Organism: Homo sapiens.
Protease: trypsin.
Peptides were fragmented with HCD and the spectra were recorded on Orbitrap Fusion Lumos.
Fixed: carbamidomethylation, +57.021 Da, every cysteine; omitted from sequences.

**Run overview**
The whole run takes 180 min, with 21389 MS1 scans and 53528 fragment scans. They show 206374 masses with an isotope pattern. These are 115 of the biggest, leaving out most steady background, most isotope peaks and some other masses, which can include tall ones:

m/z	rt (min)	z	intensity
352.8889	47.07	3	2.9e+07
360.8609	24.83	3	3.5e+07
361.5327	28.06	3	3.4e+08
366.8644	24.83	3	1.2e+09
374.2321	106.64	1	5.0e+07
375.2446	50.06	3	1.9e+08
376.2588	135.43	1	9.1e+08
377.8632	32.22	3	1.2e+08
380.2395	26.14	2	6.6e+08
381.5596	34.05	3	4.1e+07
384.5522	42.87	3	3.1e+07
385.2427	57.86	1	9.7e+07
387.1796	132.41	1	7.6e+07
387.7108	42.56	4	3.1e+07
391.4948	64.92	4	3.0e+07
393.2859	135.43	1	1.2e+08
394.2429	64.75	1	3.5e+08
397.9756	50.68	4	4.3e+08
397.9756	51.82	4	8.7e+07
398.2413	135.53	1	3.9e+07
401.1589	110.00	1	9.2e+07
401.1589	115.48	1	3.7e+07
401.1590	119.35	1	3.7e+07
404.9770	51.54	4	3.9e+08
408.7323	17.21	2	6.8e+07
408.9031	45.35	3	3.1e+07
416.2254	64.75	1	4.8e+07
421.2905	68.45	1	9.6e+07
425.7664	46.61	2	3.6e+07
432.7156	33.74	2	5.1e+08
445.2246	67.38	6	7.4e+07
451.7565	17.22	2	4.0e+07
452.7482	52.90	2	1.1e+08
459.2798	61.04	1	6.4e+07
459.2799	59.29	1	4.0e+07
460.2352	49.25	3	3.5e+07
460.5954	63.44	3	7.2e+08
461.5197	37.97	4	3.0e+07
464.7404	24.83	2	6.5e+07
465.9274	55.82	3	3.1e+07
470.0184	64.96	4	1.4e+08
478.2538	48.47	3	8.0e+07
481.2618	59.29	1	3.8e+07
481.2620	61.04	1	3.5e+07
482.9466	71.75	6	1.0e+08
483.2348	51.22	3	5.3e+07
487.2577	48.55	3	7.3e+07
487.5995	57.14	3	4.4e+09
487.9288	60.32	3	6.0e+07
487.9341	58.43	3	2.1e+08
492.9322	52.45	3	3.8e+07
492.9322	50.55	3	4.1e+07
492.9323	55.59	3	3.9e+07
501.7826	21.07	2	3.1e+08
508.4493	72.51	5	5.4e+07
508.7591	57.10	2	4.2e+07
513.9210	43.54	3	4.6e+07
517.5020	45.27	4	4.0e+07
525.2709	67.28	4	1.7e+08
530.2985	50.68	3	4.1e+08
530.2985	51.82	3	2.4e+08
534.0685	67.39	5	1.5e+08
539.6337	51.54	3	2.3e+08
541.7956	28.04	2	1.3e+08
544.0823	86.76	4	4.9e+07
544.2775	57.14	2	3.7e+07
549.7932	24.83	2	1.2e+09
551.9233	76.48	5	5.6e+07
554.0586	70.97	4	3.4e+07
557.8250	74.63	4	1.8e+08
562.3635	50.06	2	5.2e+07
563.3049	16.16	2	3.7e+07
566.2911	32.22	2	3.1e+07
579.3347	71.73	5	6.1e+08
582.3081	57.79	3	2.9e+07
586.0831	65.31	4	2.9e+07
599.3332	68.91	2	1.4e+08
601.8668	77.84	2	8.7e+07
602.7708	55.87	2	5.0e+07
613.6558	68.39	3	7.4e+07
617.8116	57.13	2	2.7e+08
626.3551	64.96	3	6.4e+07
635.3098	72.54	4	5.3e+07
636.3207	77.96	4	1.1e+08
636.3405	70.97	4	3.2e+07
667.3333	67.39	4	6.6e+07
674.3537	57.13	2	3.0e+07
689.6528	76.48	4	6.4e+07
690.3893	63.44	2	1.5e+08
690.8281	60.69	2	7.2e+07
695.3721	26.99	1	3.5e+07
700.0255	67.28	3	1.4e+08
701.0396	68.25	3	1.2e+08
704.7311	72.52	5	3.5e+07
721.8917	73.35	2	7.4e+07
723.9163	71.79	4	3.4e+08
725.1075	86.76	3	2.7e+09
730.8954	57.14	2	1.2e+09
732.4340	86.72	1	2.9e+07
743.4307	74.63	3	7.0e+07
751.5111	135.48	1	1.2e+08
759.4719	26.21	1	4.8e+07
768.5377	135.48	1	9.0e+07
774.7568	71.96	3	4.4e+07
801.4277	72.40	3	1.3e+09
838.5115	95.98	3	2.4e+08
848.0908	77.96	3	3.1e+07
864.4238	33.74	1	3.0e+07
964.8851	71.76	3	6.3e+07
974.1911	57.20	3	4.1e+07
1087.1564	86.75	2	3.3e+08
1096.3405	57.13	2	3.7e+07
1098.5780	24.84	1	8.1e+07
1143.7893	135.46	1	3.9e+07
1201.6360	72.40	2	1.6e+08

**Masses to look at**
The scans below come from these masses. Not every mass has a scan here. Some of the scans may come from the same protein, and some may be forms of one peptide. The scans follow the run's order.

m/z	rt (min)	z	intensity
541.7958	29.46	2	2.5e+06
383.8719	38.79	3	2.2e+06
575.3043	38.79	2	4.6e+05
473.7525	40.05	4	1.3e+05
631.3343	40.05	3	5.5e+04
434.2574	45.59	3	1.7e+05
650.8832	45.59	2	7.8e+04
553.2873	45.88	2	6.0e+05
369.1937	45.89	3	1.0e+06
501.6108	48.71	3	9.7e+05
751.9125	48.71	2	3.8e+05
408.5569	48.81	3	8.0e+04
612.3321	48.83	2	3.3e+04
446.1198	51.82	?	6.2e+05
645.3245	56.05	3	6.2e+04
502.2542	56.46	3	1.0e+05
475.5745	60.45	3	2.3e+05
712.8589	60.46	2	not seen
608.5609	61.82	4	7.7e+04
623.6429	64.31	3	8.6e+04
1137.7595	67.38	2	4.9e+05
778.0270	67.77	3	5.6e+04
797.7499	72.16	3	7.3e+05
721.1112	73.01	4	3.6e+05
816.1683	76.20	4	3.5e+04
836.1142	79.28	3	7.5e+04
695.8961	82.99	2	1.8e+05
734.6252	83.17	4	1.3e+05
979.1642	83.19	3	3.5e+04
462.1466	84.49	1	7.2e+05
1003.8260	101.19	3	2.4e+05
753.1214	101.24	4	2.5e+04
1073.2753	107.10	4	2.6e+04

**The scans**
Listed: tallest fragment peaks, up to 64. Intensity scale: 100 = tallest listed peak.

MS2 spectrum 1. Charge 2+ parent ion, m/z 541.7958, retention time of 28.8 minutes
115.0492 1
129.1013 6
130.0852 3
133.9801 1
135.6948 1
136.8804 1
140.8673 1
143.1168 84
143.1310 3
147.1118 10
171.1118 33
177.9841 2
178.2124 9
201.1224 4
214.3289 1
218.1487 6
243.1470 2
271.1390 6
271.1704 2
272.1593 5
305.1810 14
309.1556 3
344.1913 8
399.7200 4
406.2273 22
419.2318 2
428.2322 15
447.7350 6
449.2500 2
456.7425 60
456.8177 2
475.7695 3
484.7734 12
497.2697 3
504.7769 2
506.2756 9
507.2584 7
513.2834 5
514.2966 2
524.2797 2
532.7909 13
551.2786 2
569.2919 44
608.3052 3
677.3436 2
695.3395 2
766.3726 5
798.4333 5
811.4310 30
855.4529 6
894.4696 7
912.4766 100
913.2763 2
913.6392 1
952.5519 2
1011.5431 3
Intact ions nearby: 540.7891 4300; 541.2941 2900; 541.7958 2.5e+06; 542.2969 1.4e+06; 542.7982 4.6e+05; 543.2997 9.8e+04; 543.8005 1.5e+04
Marked peaks: 147.1118 y1 +K | 218.1487 y2 +A | 305.1810 y3 +S | 406.2273 y4 +T | 569.2919 y5 +Y | 811.4310 y6 +K[+114.0429] | 912.4766 y7 +T | 456.7425 y7 2+ | 1011.5431 y8 +V | 506.2756 y8 2+ | 171.1118 b2 +AV | 272.1593 b3 +T | 514.2966 b4 +K[+114.0429] | 129.1013 y1-H2O | 130.0852 y1-NH3 | 201.1224 y2-NH3 | 551.2786 y5-H2O | 894.4696 y7-H2O | 447.7350 y7-H2O 2+ | 497.2697 b4-NH3 | 143.1168 a2 | 532.7909 precursor-H2O 2+ | 344.1913 TK[+114.0429] internal | 507.2584 TK[+114.0429]Y internal | 608.3052 TK[+114.0429]YT internal
Call: AVTK[+114.0429]YTSAK (99%)
Source protein: Histone H2B type 1-J (H2BC11, P06899) (or a close relative)

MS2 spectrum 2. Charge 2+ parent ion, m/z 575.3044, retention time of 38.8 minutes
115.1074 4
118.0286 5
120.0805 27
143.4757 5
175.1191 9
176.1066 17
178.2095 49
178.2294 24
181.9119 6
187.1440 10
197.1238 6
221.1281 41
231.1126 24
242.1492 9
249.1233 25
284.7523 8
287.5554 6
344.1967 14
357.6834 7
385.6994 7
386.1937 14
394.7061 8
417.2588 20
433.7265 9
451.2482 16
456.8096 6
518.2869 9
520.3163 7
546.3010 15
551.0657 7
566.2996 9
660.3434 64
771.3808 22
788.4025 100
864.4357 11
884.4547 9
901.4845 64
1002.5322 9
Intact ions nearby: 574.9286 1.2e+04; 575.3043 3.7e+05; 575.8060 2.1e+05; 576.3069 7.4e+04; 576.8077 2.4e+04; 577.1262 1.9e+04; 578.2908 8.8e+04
Marked peaks: 175.1191 y1 +R | 417.2588 y2 +K[+114.0429] | 546.3010 y3 +E | 660.3434 y4 +N | 788.4025 y5 +Q | 394.7061 y5 2+ | 901.4845 y6 +I | 451.2482 y6 2+ | 1002.5322 y7 +T | 249.1233 b2 +FT | 771.3808 y5-NH3 | 385.6994 y5-H2O 2+ | 386.1937 y5-NH3 2+ | 884.4547 y6-NH3 | 231.1126 b2-H2O | 344.1967 b3-H2O | 221.1281 a2 | 566.2996 precursor-H2O 2+ | 242.1492 IQ internal | 120.0805 imm(F)
Call: FTIQNEK[+114.0429]R (99%)
Source protein: Phospholipid scramblase 1 (PLSCR1, O15162)

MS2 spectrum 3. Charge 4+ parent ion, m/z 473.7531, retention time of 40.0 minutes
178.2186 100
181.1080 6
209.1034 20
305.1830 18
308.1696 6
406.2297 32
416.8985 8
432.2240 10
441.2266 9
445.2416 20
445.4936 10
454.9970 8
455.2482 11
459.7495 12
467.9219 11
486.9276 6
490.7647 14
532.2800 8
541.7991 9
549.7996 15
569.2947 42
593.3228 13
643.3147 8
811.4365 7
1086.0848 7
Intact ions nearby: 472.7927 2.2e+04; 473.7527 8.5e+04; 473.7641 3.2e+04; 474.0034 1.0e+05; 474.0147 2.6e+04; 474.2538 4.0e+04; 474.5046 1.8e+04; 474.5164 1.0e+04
Relative to scan 1, this peptide measures about 809.41 Da heavier. The peaks in common include scan 1's y3, y4, y5 and y6.
Marked peaks: 305.1830 y3 +SAK | 406.2297 y4 +T | 569.2947 y5 +Y | 811.4365 y6 +K[+114.0429] | 541.7991 y9 2+ +AVT | 209.1034 b2 +HA | 308.1696 b3 +V | 441.2266 b9 2+ | 490.7647 b10 2+ +V | 432.2240 b9-H2O 2+ | 532.2800 b11-H2O 2+ | 181.1080 a2
Call: HAVSEGTKAVTK[+114.0429]YTSAK (99%)
Source protein: Histone H2B type 1-J (H2BC11, P06899) (or a close relative)

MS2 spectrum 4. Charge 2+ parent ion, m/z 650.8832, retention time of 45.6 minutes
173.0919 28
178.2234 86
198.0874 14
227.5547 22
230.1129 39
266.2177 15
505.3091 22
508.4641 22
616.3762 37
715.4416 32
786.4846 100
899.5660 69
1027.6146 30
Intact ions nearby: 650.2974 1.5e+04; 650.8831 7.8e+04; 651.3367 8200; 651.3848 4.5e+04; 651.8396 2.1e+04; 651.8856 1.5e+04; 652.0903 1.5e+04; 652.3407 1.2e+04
Marked peaks: 616.3762 y4 | 715.4416 y5 +V | 786.4846 y6 +A | 899.5660 y7 +L | 1027.6146 y8 +Q | 173.0919 b2 +TA | 230.1129 TQ internal
Call: TATQLAVNK[+114.0429]IK (85%) / TATQLAVNKIK[+114.0429] (15%)
Source protein: T-complex protein 1 subunit eta (CCT7, Q99832)

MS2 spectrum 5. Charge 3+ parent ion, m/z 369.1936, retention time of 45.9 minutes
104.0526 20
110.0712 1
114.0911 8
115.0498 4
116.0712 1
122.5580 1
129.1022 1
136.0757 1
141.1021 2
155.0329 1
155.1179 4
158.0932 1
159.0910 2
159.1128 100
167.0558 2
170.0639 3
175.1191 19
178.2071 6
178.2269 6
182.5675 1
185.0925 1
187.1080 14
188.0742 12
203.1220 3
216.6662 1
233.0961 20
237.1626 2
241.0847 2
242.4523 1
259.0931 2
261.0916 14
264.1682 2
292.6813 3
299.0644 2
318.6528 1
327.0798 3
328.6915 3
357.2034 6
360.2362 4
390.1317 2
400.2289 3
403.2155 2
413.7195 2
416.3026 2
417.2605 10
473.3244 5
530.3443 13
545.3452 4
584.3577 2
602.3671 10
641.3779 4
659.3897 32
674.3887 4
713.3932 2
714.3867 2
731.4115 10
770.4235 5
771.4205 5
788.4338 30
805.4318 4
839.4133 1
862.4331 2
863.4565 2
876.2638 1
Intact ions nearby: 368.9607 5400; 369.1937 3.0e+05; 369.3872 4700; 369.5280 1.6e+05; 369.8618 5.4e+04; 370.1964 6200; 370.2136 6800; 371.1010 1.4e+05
Marked peaks: 175.1191 y1 +R | 417.2605 y2 +K[+114.0429] | 530.3443 y3 +L | 659.3897 y4 +E | 788.4338 y5 +E | 187.1080 b2 +SV | 158.0932 y1-NH3 | 400.2289 y2-NH3 | 641.3779 y4-H2O | 770.4235 y5-H2O | 159.1128 a2 | 233.0961 ME-CO internal | 241.0847 EE-H2O internal | 259.0931 EE internal | 261.0916 ME internal | 104.0526 imm(M)
Call: SVMEELK[+114.0429]R (99%)
Source protein: Protein mago nashi homolog 2 (MAGOHB, Q96A72) (or a close relative)

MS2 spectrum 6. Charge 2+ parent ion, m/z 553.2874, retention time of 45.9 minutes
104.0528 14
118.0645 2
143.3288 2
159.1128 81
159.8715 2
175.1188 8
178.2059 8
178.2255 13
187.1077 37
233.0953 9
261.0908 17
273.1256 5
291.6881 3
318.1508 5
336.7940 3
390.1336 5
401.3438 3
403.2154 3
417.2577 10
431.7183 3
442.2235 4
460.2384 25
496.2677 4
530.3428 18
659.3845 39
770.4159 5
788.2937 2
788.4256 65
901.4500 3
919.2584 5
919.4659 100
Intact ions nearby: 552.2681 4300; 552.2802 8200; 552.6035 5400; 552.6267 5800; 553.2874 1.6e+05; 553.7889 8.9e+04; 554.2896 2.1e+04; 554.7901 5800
The same neutral mass as scan 5, in a different charge state and at about the same time. Shared peaks include scan 5's b2, y1, y2, y3, y4 and y5.
Marked peaks: 175.1188 y1 +R | 417.2577 y2 +K[+114.0429] | 530.3428 y3 +L | 659.3845 y4 +E | 788.4256 y5 +E | 919.4659 y6 +M | 460.2384 y6 2+ | 187.1077 b2 +SV | 318.1508 b3 +M | 770.4159 y5-H2O | 901.4500 y6-H2O | 159.1128 a2 | 233.0953 ME-CO internal | 261.0908 ME internal | 390.1336 MEE internal | 104.0528 imm(M)
Call: SVMEELK[+114.0429]R (99%)
Source protein: Protein mago nashi homolog 2 (MAGOHB, Q96A72) (or a close relative)

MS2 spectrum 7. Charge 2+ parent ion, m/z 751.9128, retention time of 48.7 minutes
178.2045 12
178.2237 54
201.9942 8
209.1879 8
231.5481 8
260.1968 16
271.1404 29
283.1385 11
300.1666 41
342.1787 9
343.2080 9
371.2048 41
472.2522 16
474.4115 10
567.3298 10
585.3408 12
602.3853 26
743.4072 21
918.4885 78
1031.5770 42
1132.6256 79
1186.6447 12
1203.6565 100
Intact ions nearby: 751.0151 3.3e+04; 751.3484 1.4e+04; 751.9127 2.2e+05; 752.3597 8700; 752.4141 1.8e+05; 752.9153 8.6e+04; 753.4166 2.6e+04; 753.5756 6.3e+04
Marked peaks: 260.1968 y2 +LK | 602.3853 y6 | 918.4885 y9 +SND | 1031.5770 y10 +I | 1132.6256 y11 +T | 1203.6565 y12 +A | 300.1666 b2 +GK[+114.0429] | 371.2048 b3 +A | 472.2522 b4 +T | 585.3408 b5 +I | 1186.6447 y12-NH3 | 283.1385 b2-NH3 | 567.3298 b5-H2O | 343.2080 a3 | 743.4072 precursor-NH3 2+
Call: GK[+114.0429]ATISNDGATILK (90%)
Source protein: T-complex protein 1 subunit eta (CCT7, Q99832)

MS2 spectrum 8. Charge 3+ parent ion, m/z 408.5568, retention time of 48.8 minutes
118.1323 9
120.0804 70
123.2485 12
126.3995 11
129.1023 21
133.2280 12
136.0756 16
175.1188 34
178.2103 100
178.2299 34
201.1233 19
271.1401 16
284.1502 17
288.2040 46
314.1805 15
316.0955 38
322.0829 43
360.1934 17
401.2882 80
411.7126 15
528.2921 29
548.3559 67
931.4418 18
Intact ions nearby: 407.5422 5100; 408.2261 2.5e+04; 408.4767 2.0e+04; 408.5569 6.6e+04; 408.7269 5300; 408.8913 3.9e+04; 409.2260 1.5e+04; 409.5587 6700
Marked peaks: 175.1188 y1 +R | 288.2040 y2 +L | 401.2882 y3 +I | 548.3559 y4 +F | 314.1805 b2 +AK[+114.0429] | 120.0804 imm(F)
Call: AK[+114.0429]TCTFILR (99%)
Source protein: T-complex protein 1 subunit eta (CCT7, Q99832)

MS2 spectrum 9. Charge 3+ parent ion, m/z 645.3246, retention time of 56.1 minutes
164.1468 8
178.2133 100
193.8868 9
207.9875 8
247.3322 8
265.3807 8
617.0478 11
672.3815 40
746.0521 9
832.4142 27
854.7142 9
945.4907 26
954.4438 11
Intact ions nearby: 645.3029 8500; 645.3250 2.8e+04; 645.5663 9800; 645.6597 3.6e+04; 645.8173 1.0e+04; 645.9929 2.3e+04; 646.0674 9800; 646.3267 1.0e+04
Marked peaks: 672.3815 y5 | 832.4142 y6 +C | 945.4907 y7 +L
Call: STVQVCNSILCPK[+114.0429]TGR (60%)
Source protein: Transcription elongation factor, mitochondrial (TEFM, Q96QE5), if the peptide is right

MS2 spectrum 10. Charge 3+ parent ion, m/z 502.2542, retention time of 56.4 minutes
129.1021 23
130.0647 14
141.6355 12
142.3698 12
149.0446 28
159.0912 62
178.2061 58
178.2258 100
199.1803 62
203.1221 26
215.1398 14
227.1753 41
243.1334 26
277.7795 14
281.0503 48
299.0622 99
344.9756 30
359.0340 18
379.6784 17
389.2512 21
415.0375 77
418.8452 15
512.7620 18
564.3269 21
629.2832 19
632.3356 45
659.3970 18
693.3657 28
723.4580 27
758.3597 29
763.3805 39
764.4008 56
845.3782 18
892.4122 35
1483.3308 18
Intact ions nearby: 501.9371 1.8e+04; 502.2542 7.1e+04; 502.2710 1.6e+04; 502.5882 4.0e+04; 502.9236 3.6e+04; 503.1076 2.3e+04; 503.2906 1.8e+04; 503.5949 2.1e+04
Marked peaks: 389.2512 y2 +K[+114.0429]K | 632.3356 y4 +NE | 763.3805 y5 +M | 892.4122 y6 +E | 227.1753 b2 +IL | 129.1021 y1-H2O | 199.1803 a2 | 159.0912 imm(W)
Call: ILEAWEMNEK[+114.0429]K (95%) / ILEAWEMNEKK[+114.0429] (5%)
Source protein: Serine/threonine-protein phosphatase 6 regulatory subunit 3 (PPP6R3, Q5H9R7)

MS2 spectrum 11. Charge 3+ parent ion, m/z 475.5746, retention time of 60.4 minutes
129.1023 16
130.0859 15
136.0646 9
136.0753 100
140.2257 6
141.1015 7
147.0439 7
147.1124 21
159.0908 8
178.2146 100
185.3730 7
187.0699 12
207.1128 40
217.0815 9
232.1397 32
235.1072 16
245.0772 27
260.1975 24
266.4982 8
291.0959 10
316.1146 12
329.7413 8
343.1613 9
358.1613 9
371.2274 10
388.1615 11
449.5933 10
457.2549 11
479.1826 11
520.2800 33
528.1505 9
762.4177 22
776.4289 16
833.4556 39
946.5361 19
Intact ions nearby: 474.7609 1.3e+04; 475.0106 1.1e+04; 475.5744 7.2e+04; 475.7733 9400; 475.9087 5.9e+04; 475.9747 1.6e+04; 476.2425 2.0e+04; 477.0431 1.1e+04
Marked peaks: 147.1124 y1 +K | 260.1975 y2 +L | 520.2800 y4 +ME | 762.4177 y5 +K[+114.0429] | 833.4556 y6 +A | 946.5361 y7 +L | 235.1072 b2 +YA | 479.1826 b4 +DE | 129.1023 y1-H2O | 130.0859 y1-NH3 | 371.2274 y3-H2O | 207.1128 a2 | 187.0699 AD internal | 217.0815 DE-CO internal | 245.0772 DE internal | 316.1146 ADE internal | 358.1613 DEL internal | 136.0753 imm(Y)
Call: YADELAK[+114.0429]MELK (99%)
Source protein: Tax1-binding protein 1 (TAX1BP1, Q86VP1)

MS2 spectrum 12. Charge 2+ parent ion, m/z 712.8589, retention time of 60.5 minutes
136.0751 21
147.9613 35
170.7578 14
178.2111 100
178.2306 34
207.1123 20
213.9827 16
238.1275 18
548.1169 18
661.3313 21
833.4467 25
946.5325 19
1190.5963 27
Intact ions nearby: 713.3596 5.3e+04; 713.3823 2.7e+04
Marked peaks: 833.4467 y6 | 946.5325 y7 +L | 1190.5963 y9 +DE | 207.1123 a2 | 136.0751 imm(Y)
Call: YADELAK[+114.0429]MELK (75%) / YADELAKMELK[+114.0429] (15%)
Source protein: Tax1-binding protein 1 (TAX1BP1, Q86VP1)

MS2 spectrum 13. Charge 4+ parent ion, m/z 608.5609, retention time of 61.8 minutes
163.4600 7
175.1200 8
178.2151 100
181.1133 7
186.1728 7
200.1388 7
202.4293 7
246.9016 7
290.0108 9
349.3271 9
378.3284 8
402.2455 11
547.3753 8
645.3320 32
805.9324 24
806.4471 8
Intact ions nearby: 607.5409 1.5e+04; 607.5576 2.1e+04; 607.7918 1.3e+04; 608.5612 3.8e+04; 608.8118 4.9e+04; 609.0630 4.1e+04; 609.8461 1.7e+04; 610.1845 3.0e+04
Marked peaks: 175.1200 y1 +R | 402.2455 y4 +AGV | 645.3320 y6 +NE | 200.1388 b2 +AK
Call: AKPDFK[+114.0429]ELTVSNNDINEAGVR (50%) / AK[+114.0429]PDFKELTVSNNDINEAGVR (10%)
Source protein: Ribonuclease inhibitor (RNH1, P13489), if the peptide is right

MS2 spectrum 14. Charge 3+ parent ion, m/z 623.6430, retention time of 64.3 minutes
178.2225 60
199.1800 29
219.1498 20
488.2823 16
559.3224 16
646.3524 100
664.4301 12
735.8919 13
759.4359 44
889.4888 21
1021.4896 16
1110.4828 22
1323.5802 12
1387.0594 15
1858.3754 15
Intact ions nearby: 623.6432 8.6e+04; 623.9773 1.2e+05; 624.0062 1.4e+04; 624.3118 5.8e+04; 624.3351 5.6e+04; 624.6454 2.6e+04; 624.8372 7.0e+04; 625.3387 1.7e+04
Marked peaks: 488.2823 y4 | 559.3224 y5 +A | 646.3524 y6 +S | 759.4359 y7 +I | 1110.4828 b9 | 219.1498 a2
Call: VFDK[+114.0429]DGNGYISAAELR (90%)
Source protein: Calmodulin-1 (CALM1, P0DP23)

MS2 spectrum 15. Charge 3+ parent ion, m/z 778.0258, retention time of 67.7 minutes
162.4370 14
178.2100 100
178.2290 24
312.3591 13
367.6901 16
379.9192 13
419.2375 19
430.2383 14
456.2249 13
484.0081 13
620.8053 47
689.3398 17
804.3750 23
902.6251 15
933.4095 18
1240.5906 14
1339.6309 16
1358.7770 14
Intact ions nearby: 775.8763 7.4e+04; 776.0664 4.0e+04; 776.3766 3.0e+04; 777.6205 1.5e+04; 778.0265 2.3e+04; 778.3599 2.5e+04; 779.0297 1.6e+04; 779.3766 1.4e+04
Marked peaks: 430.2383 y4 | 689.3398 y7 +GAM | 804.3750 y8 +D | 933.4095 y9 +E | 1240.5906 y12 +PPL | 620.8053 y12 2+
Call: SPWSNK[+114.0429]YDPPLEDGAMPSAR (90%)
Source protein: F-actin-capping protein subunit beta (CAPZB, P47756)

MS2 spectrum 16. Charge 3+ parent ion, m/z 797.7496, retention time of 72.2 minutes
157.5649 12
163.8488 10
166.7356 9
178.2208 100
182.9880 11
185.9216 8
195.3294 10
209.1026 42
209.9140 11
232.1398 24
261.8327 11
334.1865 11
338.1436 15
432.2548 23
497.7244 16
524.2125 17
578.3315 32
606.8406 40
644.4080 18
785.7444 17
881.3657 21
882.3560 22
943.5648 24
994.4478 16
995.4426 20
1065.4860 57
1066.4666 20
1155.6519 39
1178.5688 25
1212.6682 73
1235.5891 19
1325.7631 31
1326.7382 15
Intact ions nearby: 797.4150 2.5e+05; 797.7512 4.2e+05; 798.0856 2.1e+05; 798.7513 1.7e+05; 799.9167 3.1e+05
Marked peaks: no ion series assigned
Call: unidentified

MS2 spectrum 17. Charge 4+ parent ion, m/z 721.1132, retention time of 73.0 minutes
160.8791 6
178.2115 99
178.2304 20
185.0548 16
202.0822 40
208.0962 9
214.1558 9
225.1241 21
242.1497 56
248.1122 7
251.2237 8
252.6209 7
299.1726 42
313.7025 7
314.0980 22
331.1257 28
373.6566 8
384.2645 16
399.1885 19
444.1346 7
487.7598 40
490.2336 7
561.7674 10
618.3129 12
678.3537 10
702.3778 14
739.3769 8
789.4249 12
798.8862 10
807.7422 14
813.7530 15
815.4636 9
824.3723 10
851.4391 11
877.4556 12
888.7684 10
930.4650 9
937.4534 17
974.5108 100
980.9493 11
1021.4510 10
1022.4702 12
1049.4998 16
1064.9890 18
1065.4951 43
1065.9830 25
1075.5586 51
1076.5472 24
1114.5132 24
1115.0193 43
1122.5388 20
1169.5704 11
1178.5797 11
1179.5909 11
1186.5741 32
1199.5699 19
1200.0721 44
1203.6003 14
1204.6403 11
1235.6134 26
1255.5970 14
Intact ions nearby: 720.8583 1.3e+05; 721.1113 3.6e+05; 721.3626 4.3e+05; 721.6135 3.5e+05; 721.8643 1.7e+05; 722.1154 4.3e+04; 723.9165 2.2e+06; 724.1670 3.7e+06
Marked peaks: 877.4556 y6 | 974.5108 y7 +P | 487.7598 y7 2+ | 1075.5586 y8 +T | 202.0822 b2 +SN | 331.1257 b3 +E | 678.3537 y11-H2O 2+ | 185.0548 b2-NH3 | 314.0980 b3-NH3 | 299.1726 LQG internal
Call: SNELGDVGVHCVLQGLQTPSCK[+114.0429]IQK (70%) / SNELGDVGVHCVLQGLQTPSCKIQK[+114.0429] (20%)
Source protein: Ribonuclease inhibitor (RNH1, P13489)

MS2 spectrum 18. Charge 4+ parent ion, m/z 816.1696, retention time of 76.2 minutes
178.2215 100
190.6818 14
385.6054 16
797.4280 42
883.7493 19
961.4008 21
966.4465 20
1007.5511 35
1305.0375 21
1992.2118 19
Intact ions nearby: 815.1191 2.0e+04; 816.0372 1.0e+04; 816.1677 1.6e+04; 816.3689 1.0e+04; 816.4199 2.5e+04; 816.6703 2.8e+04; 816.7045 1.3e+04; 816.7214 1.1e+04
Marked peaks: 797.4280 y7 | 1007.5511 y9 +PI | 961.4008 b8
Call: VQEQMANCPK[+114.0429]FVPVVPTSQPIPSNIPNR (60%)
Source protein: E3 ubiquitin-protein ligase RNF166 (RNF166, Q96A37), if the peptide is right

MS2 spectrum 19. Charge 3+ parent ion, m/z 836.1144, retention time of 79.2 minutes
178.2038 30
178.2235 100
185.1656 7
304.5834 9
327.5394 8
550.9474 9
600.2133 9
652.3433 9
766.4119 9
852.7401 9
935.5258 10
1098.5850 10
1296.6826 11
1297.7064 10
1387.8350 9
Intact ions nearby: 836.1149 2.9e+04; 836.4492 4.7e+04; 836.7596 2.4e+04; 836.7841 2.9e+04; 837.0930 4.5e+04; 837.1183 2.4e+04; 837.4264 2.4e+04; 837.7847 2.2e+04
Marked peaks: 652.3433 y5 | 935.5258 y8 +VAL | 1098.5850 y9 +Y | 1296.6826 y11 +PT | 185.1656 a2
Call: VLEK[+114.0429]QELQQPTYVALSYINR (60%)
Source protein: Juxtaposed with another zinc finger protein 1 (JAZF1, Q86VZ6), if the peptide is right

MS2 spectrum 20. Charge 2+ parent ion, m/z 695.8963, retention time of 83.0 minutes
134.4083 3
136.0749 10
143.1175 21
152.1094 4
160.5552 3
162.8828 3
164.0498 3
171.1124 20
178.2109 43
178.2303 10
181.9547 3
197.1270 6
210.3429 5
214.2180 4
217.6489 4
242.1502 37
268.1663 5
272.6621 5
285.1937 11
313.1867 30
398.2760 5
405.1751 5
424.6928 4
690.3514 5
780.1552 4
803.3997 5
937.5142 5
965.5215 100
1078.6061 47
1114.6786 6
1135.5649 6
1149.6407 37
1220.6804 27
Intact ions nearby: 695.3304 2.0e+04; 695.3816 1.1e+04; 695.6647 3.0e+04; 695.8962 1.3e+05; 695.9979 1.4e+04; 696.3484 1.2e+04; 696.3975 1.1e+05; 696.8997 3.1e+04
Marked peaks: 1078.6061 y8 | 1149.6407 y9 +A | 242.1502 b2 +LQ | 313.1867 b3 +A | 285.1937 a3 | 136.0749 imm(Y)
Call: LQASLLQWYLR (45%) / LQALSLQWYLR (15%)
Source protein: Palmitoyl thioesterase CPT1C (CPT1C, Q8TCG5), if the peptide is right

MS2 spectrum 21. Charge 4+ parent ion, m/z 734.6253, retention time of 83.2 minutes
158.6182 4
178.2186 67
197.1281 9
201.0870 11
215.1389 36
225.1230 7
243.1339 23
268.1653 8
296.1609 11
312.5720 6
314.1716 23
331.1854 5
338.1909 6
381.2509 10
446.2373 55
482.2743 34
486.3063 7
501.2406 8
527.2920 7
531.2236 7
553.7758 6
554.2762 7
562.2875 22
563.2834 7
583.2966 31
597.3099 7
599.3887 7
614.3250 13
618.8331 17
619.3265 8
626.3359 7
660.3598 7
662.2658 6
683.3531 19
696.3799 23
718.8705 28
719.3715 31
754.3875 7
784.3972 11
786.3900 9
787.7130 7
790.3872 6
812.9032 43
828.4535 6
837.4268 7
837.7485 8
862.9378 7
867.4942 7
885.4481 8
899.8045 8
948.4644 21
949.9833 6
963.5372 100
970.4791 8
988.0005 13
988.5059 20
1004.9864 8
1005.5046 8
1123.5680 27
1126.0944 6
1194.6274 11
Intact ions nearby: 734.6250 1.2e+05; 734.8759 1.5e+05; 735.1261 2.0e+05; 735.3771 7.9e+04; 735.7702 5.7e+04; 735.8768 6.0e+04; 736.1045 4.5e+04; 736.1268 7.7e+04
Marked peaks: 446.2373 y4 | 583.2966 y5 +H | 696.3799 y6 +L | 963.5372 y9 +PGL | 482.2743 y9 2+ | 1123.5680 y10 +C | 562.2875 y10 2+ | 618.8331 y11 2+ +L | 683.3531 y12 2+ +E | 718.8705 y13 2+ +A | 784.3972 y14 2+ +M | 812.9032 y15 2+ +G | 948.4644 y18 2+ +GDV | 243.1339 b2 +EL | 314.1716 b3 +A | 553.7758 y10-NH3 2+ | 225.1230 b2-H2O | 296.1609 b3-H2O | 1194.6274 b11-H2O | 215.1389 a2 | 201.0870 AE internal | 268.1653 PGL internal | 381.2509 PGLL internal | 501.2406 GSNK[+114.0429] internal | 527.2920 NK[+114.0429]LG internal | 554.2762 y10-NH3 2+ M+1 | 719.3715 y13 2+ M+1
Call: ELALGSNK[+114.0429]LGDVGMAELCPGLLHPSSR (99%)
Source protein: Ribonuclease inhibitor (RNH1, P13489)

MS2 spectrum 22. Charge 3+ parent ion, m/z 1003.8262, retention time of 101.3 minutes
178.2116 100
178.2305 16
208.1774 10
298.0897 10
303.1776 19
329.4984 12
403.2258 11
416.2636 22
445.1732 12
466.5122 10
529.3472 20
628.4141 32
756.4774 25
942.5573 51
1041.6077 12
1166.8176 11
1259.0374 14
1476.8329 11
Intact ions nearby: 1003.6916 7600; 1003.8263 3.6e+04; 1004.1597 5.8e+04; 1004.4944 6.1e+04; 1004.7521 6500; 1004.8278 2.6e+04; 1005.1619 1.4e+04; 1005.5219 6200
Marked peaks: 303.1776 y3 +GAR | 416.2636 y4 +I | 529.3472 y5 +I | 628.4141 y6 +V | 756.4774 y7 +Q | 942.5573 y8 +W | 1041.6077 y9 +V
Call: QYTSLLGK[+114.0429]MNSEEEDEVWQVIIGAR (90%)
Source protein: Diablo IAP-binding mitochondrial protein (DIABLO, Q9NR28)

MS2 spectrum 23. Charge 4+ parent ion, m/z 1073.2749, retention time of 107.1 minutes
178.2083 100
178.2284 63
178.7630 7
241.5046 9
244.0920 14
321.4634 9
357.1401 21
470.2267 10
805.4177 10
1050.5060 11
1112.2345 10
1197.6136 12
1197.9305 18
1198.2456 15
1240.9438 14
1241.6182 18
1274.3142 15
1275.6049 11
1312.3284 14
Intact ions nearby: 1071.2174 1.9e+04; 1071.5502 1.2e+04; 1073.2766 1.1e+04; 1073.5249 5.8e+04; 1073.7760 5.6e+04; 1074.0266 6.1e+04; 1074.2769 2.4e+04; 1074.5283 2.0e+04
Marked peaks: 805.4177 y7 | 1050.5060 y27 3+ | 1197.6136 y31 3+ | 1274.3142 y33 3+ +TE | 357.1401 b3 +[+42.0106]-ADQ | 470.2267 b4 +L
Call: [+42.0106]-ADQLTEEQIAEFKEAFSLFDK[+114.0429]DGDGTITTKELGTVMR (20%) / [+42.0106]-ADQLTEEQIAEFK[+114.0429]EAFSLFDKDGDGTITTKELGTVMR (20%) / [+42.0106]-ADQLTEEQIAEFKEAFSLFDKDGDGTITTK[+114.0429]ELGTVMR (15%)
Source protein: Calmodulin-1 (CALM1, P0DP23), if the peptide is right

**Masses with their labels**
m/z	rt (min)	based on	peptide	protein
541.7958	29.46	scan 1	AVTK[+114.0429]YTSAK	H2BC11 (or a close relative)
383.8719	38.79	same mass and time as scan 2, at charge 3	FTIQNEK[+114.0429]R	PLSCR1
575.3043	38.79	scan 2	FTIQNEK[+114.0429]R	PLSCR1
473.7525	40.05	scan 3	HAVSEGTKAVTK[+114.0429]YTSAK	H2BC11 (or a close relative)
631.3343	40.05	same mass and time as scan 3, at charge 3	HAVSEGTKAVTK[+114.0429]YTSAK	H2BC11 (or a close relative)
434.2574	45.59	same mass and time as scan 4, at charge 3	TATQLAVNK[+114.0429]IK (site uncertain)	CCT7
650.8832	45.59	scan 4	TATQLAVNK[+114.0429]IK (site uncertain)	CCT7
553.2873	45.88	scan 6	SVMEELK[+114.0429]R	MAGOHB (or a close relative)
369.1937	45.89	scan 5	SVMEELK[+114.0429]R	MAGOHB (or a close relative)
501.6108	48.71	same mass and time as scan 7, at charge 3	GK[+114.0429]ATISNDGATILK	CCT7
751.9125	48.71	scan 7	GK[+114.0429]ATISNDGATILK	CCT7
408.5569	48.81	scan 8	AK[+114.0429]TCTFILR	CCT7
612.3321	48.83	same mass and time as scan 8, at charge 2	AK[+114.0429]TCTFILR	CCT7
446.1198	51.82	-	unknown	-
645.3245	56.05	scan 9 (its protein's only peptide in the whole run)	STVQVCNSILCPK[+114.0429]TGR (uncertain)	TEFM, if the peptide is right (rests on one peptide)
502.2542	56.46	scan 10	ILEAWEMNEK[+114.0429]K (site uncertain)	PPP6R3
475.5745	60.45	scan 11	YADELAK[+114.0429]MELK	TAX1BP1
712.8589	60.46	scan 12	YADELAK[+114.0429]MELK (site uncertain)	TAX1BP1
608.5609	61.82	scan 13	AKPDFK[+114.0429]ELTVSNNDINEAGVR (uncertain)	RNH1, if the peptide is right
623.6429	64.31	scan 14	VFDK[+114.0429]DGNGYISAAELR	CALM1
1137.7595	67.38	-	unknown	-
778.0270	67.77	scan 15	SPWSNK[+114.0429]YDPPLEDGAMPSAR	CAPZB
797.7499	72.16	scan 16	unknown	-
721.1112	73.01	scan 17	SNELGDVGVHCVLQGLQTPSCK[+114.0429]IQK (site uncertain)	RNH1
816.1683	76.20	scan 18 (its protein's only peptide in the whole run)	VQEQMANCPK[+114.0429]FVPVVPTSQPIPSNIPNR (uncertain)	RNF166, if the peptide is right (rests on one peptide)
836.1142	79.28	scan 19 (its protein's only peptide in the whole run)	VLEK[+114.0429]QELQQPTYVALSYINR (uncertain)	JAZF1, if the peptide is right (rests on one peptide)
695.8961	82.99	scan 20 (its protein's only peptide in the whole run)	LQASLLQWYLR (only a guess)	CPT1C, if the peptide is right (rests on one peptide)
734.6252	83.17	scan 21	ELALGSNK[+114.0429]LGDVGMAELCPGLLHPSSR	RNH1
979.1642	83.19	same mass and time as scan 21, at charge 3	ELALGSNK[+114.0429]LGDVGMAELCPGLLHPSSR	RNH1
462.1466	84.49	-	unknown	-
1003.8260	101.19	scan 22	QYTSLLGK[+114.0429]MNSEEEDEVWQVIIGAR	DIABLO
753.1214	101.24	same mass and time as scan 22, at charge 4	QYTSLLGK[+114.0429]MNSEEEDEVWQVIIGAR	DIABLO
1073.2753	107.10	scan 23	[+42.0106]-ADQLTEEQIAEFKEAFSLFDK[+114.0429]DGDGTITTKELGTVMR (only a guess)	CALM1, if the peptide is right

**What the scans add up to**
- Scans 1 and 3: 2 peptides of Histone H2B type 1-J (H2BC11, P06899). These scans cover residues 110-126 of its 126 residues. Each could also come from a close relative.
- Scans 4, 7 and 8: 3 peptides of T-complex protein 1 subunit eta (CCT7, Q99832). These scans cover residues 54-67, 127-137 and 367-375 of its 543 residues.
- Scans 17 and 21: 2 peptides of Ribonuclease inhibitor (RNH1, P13489). These scans cover residues 65-89 and 231-257 of its 461 residues. Scan 13 may belong here too.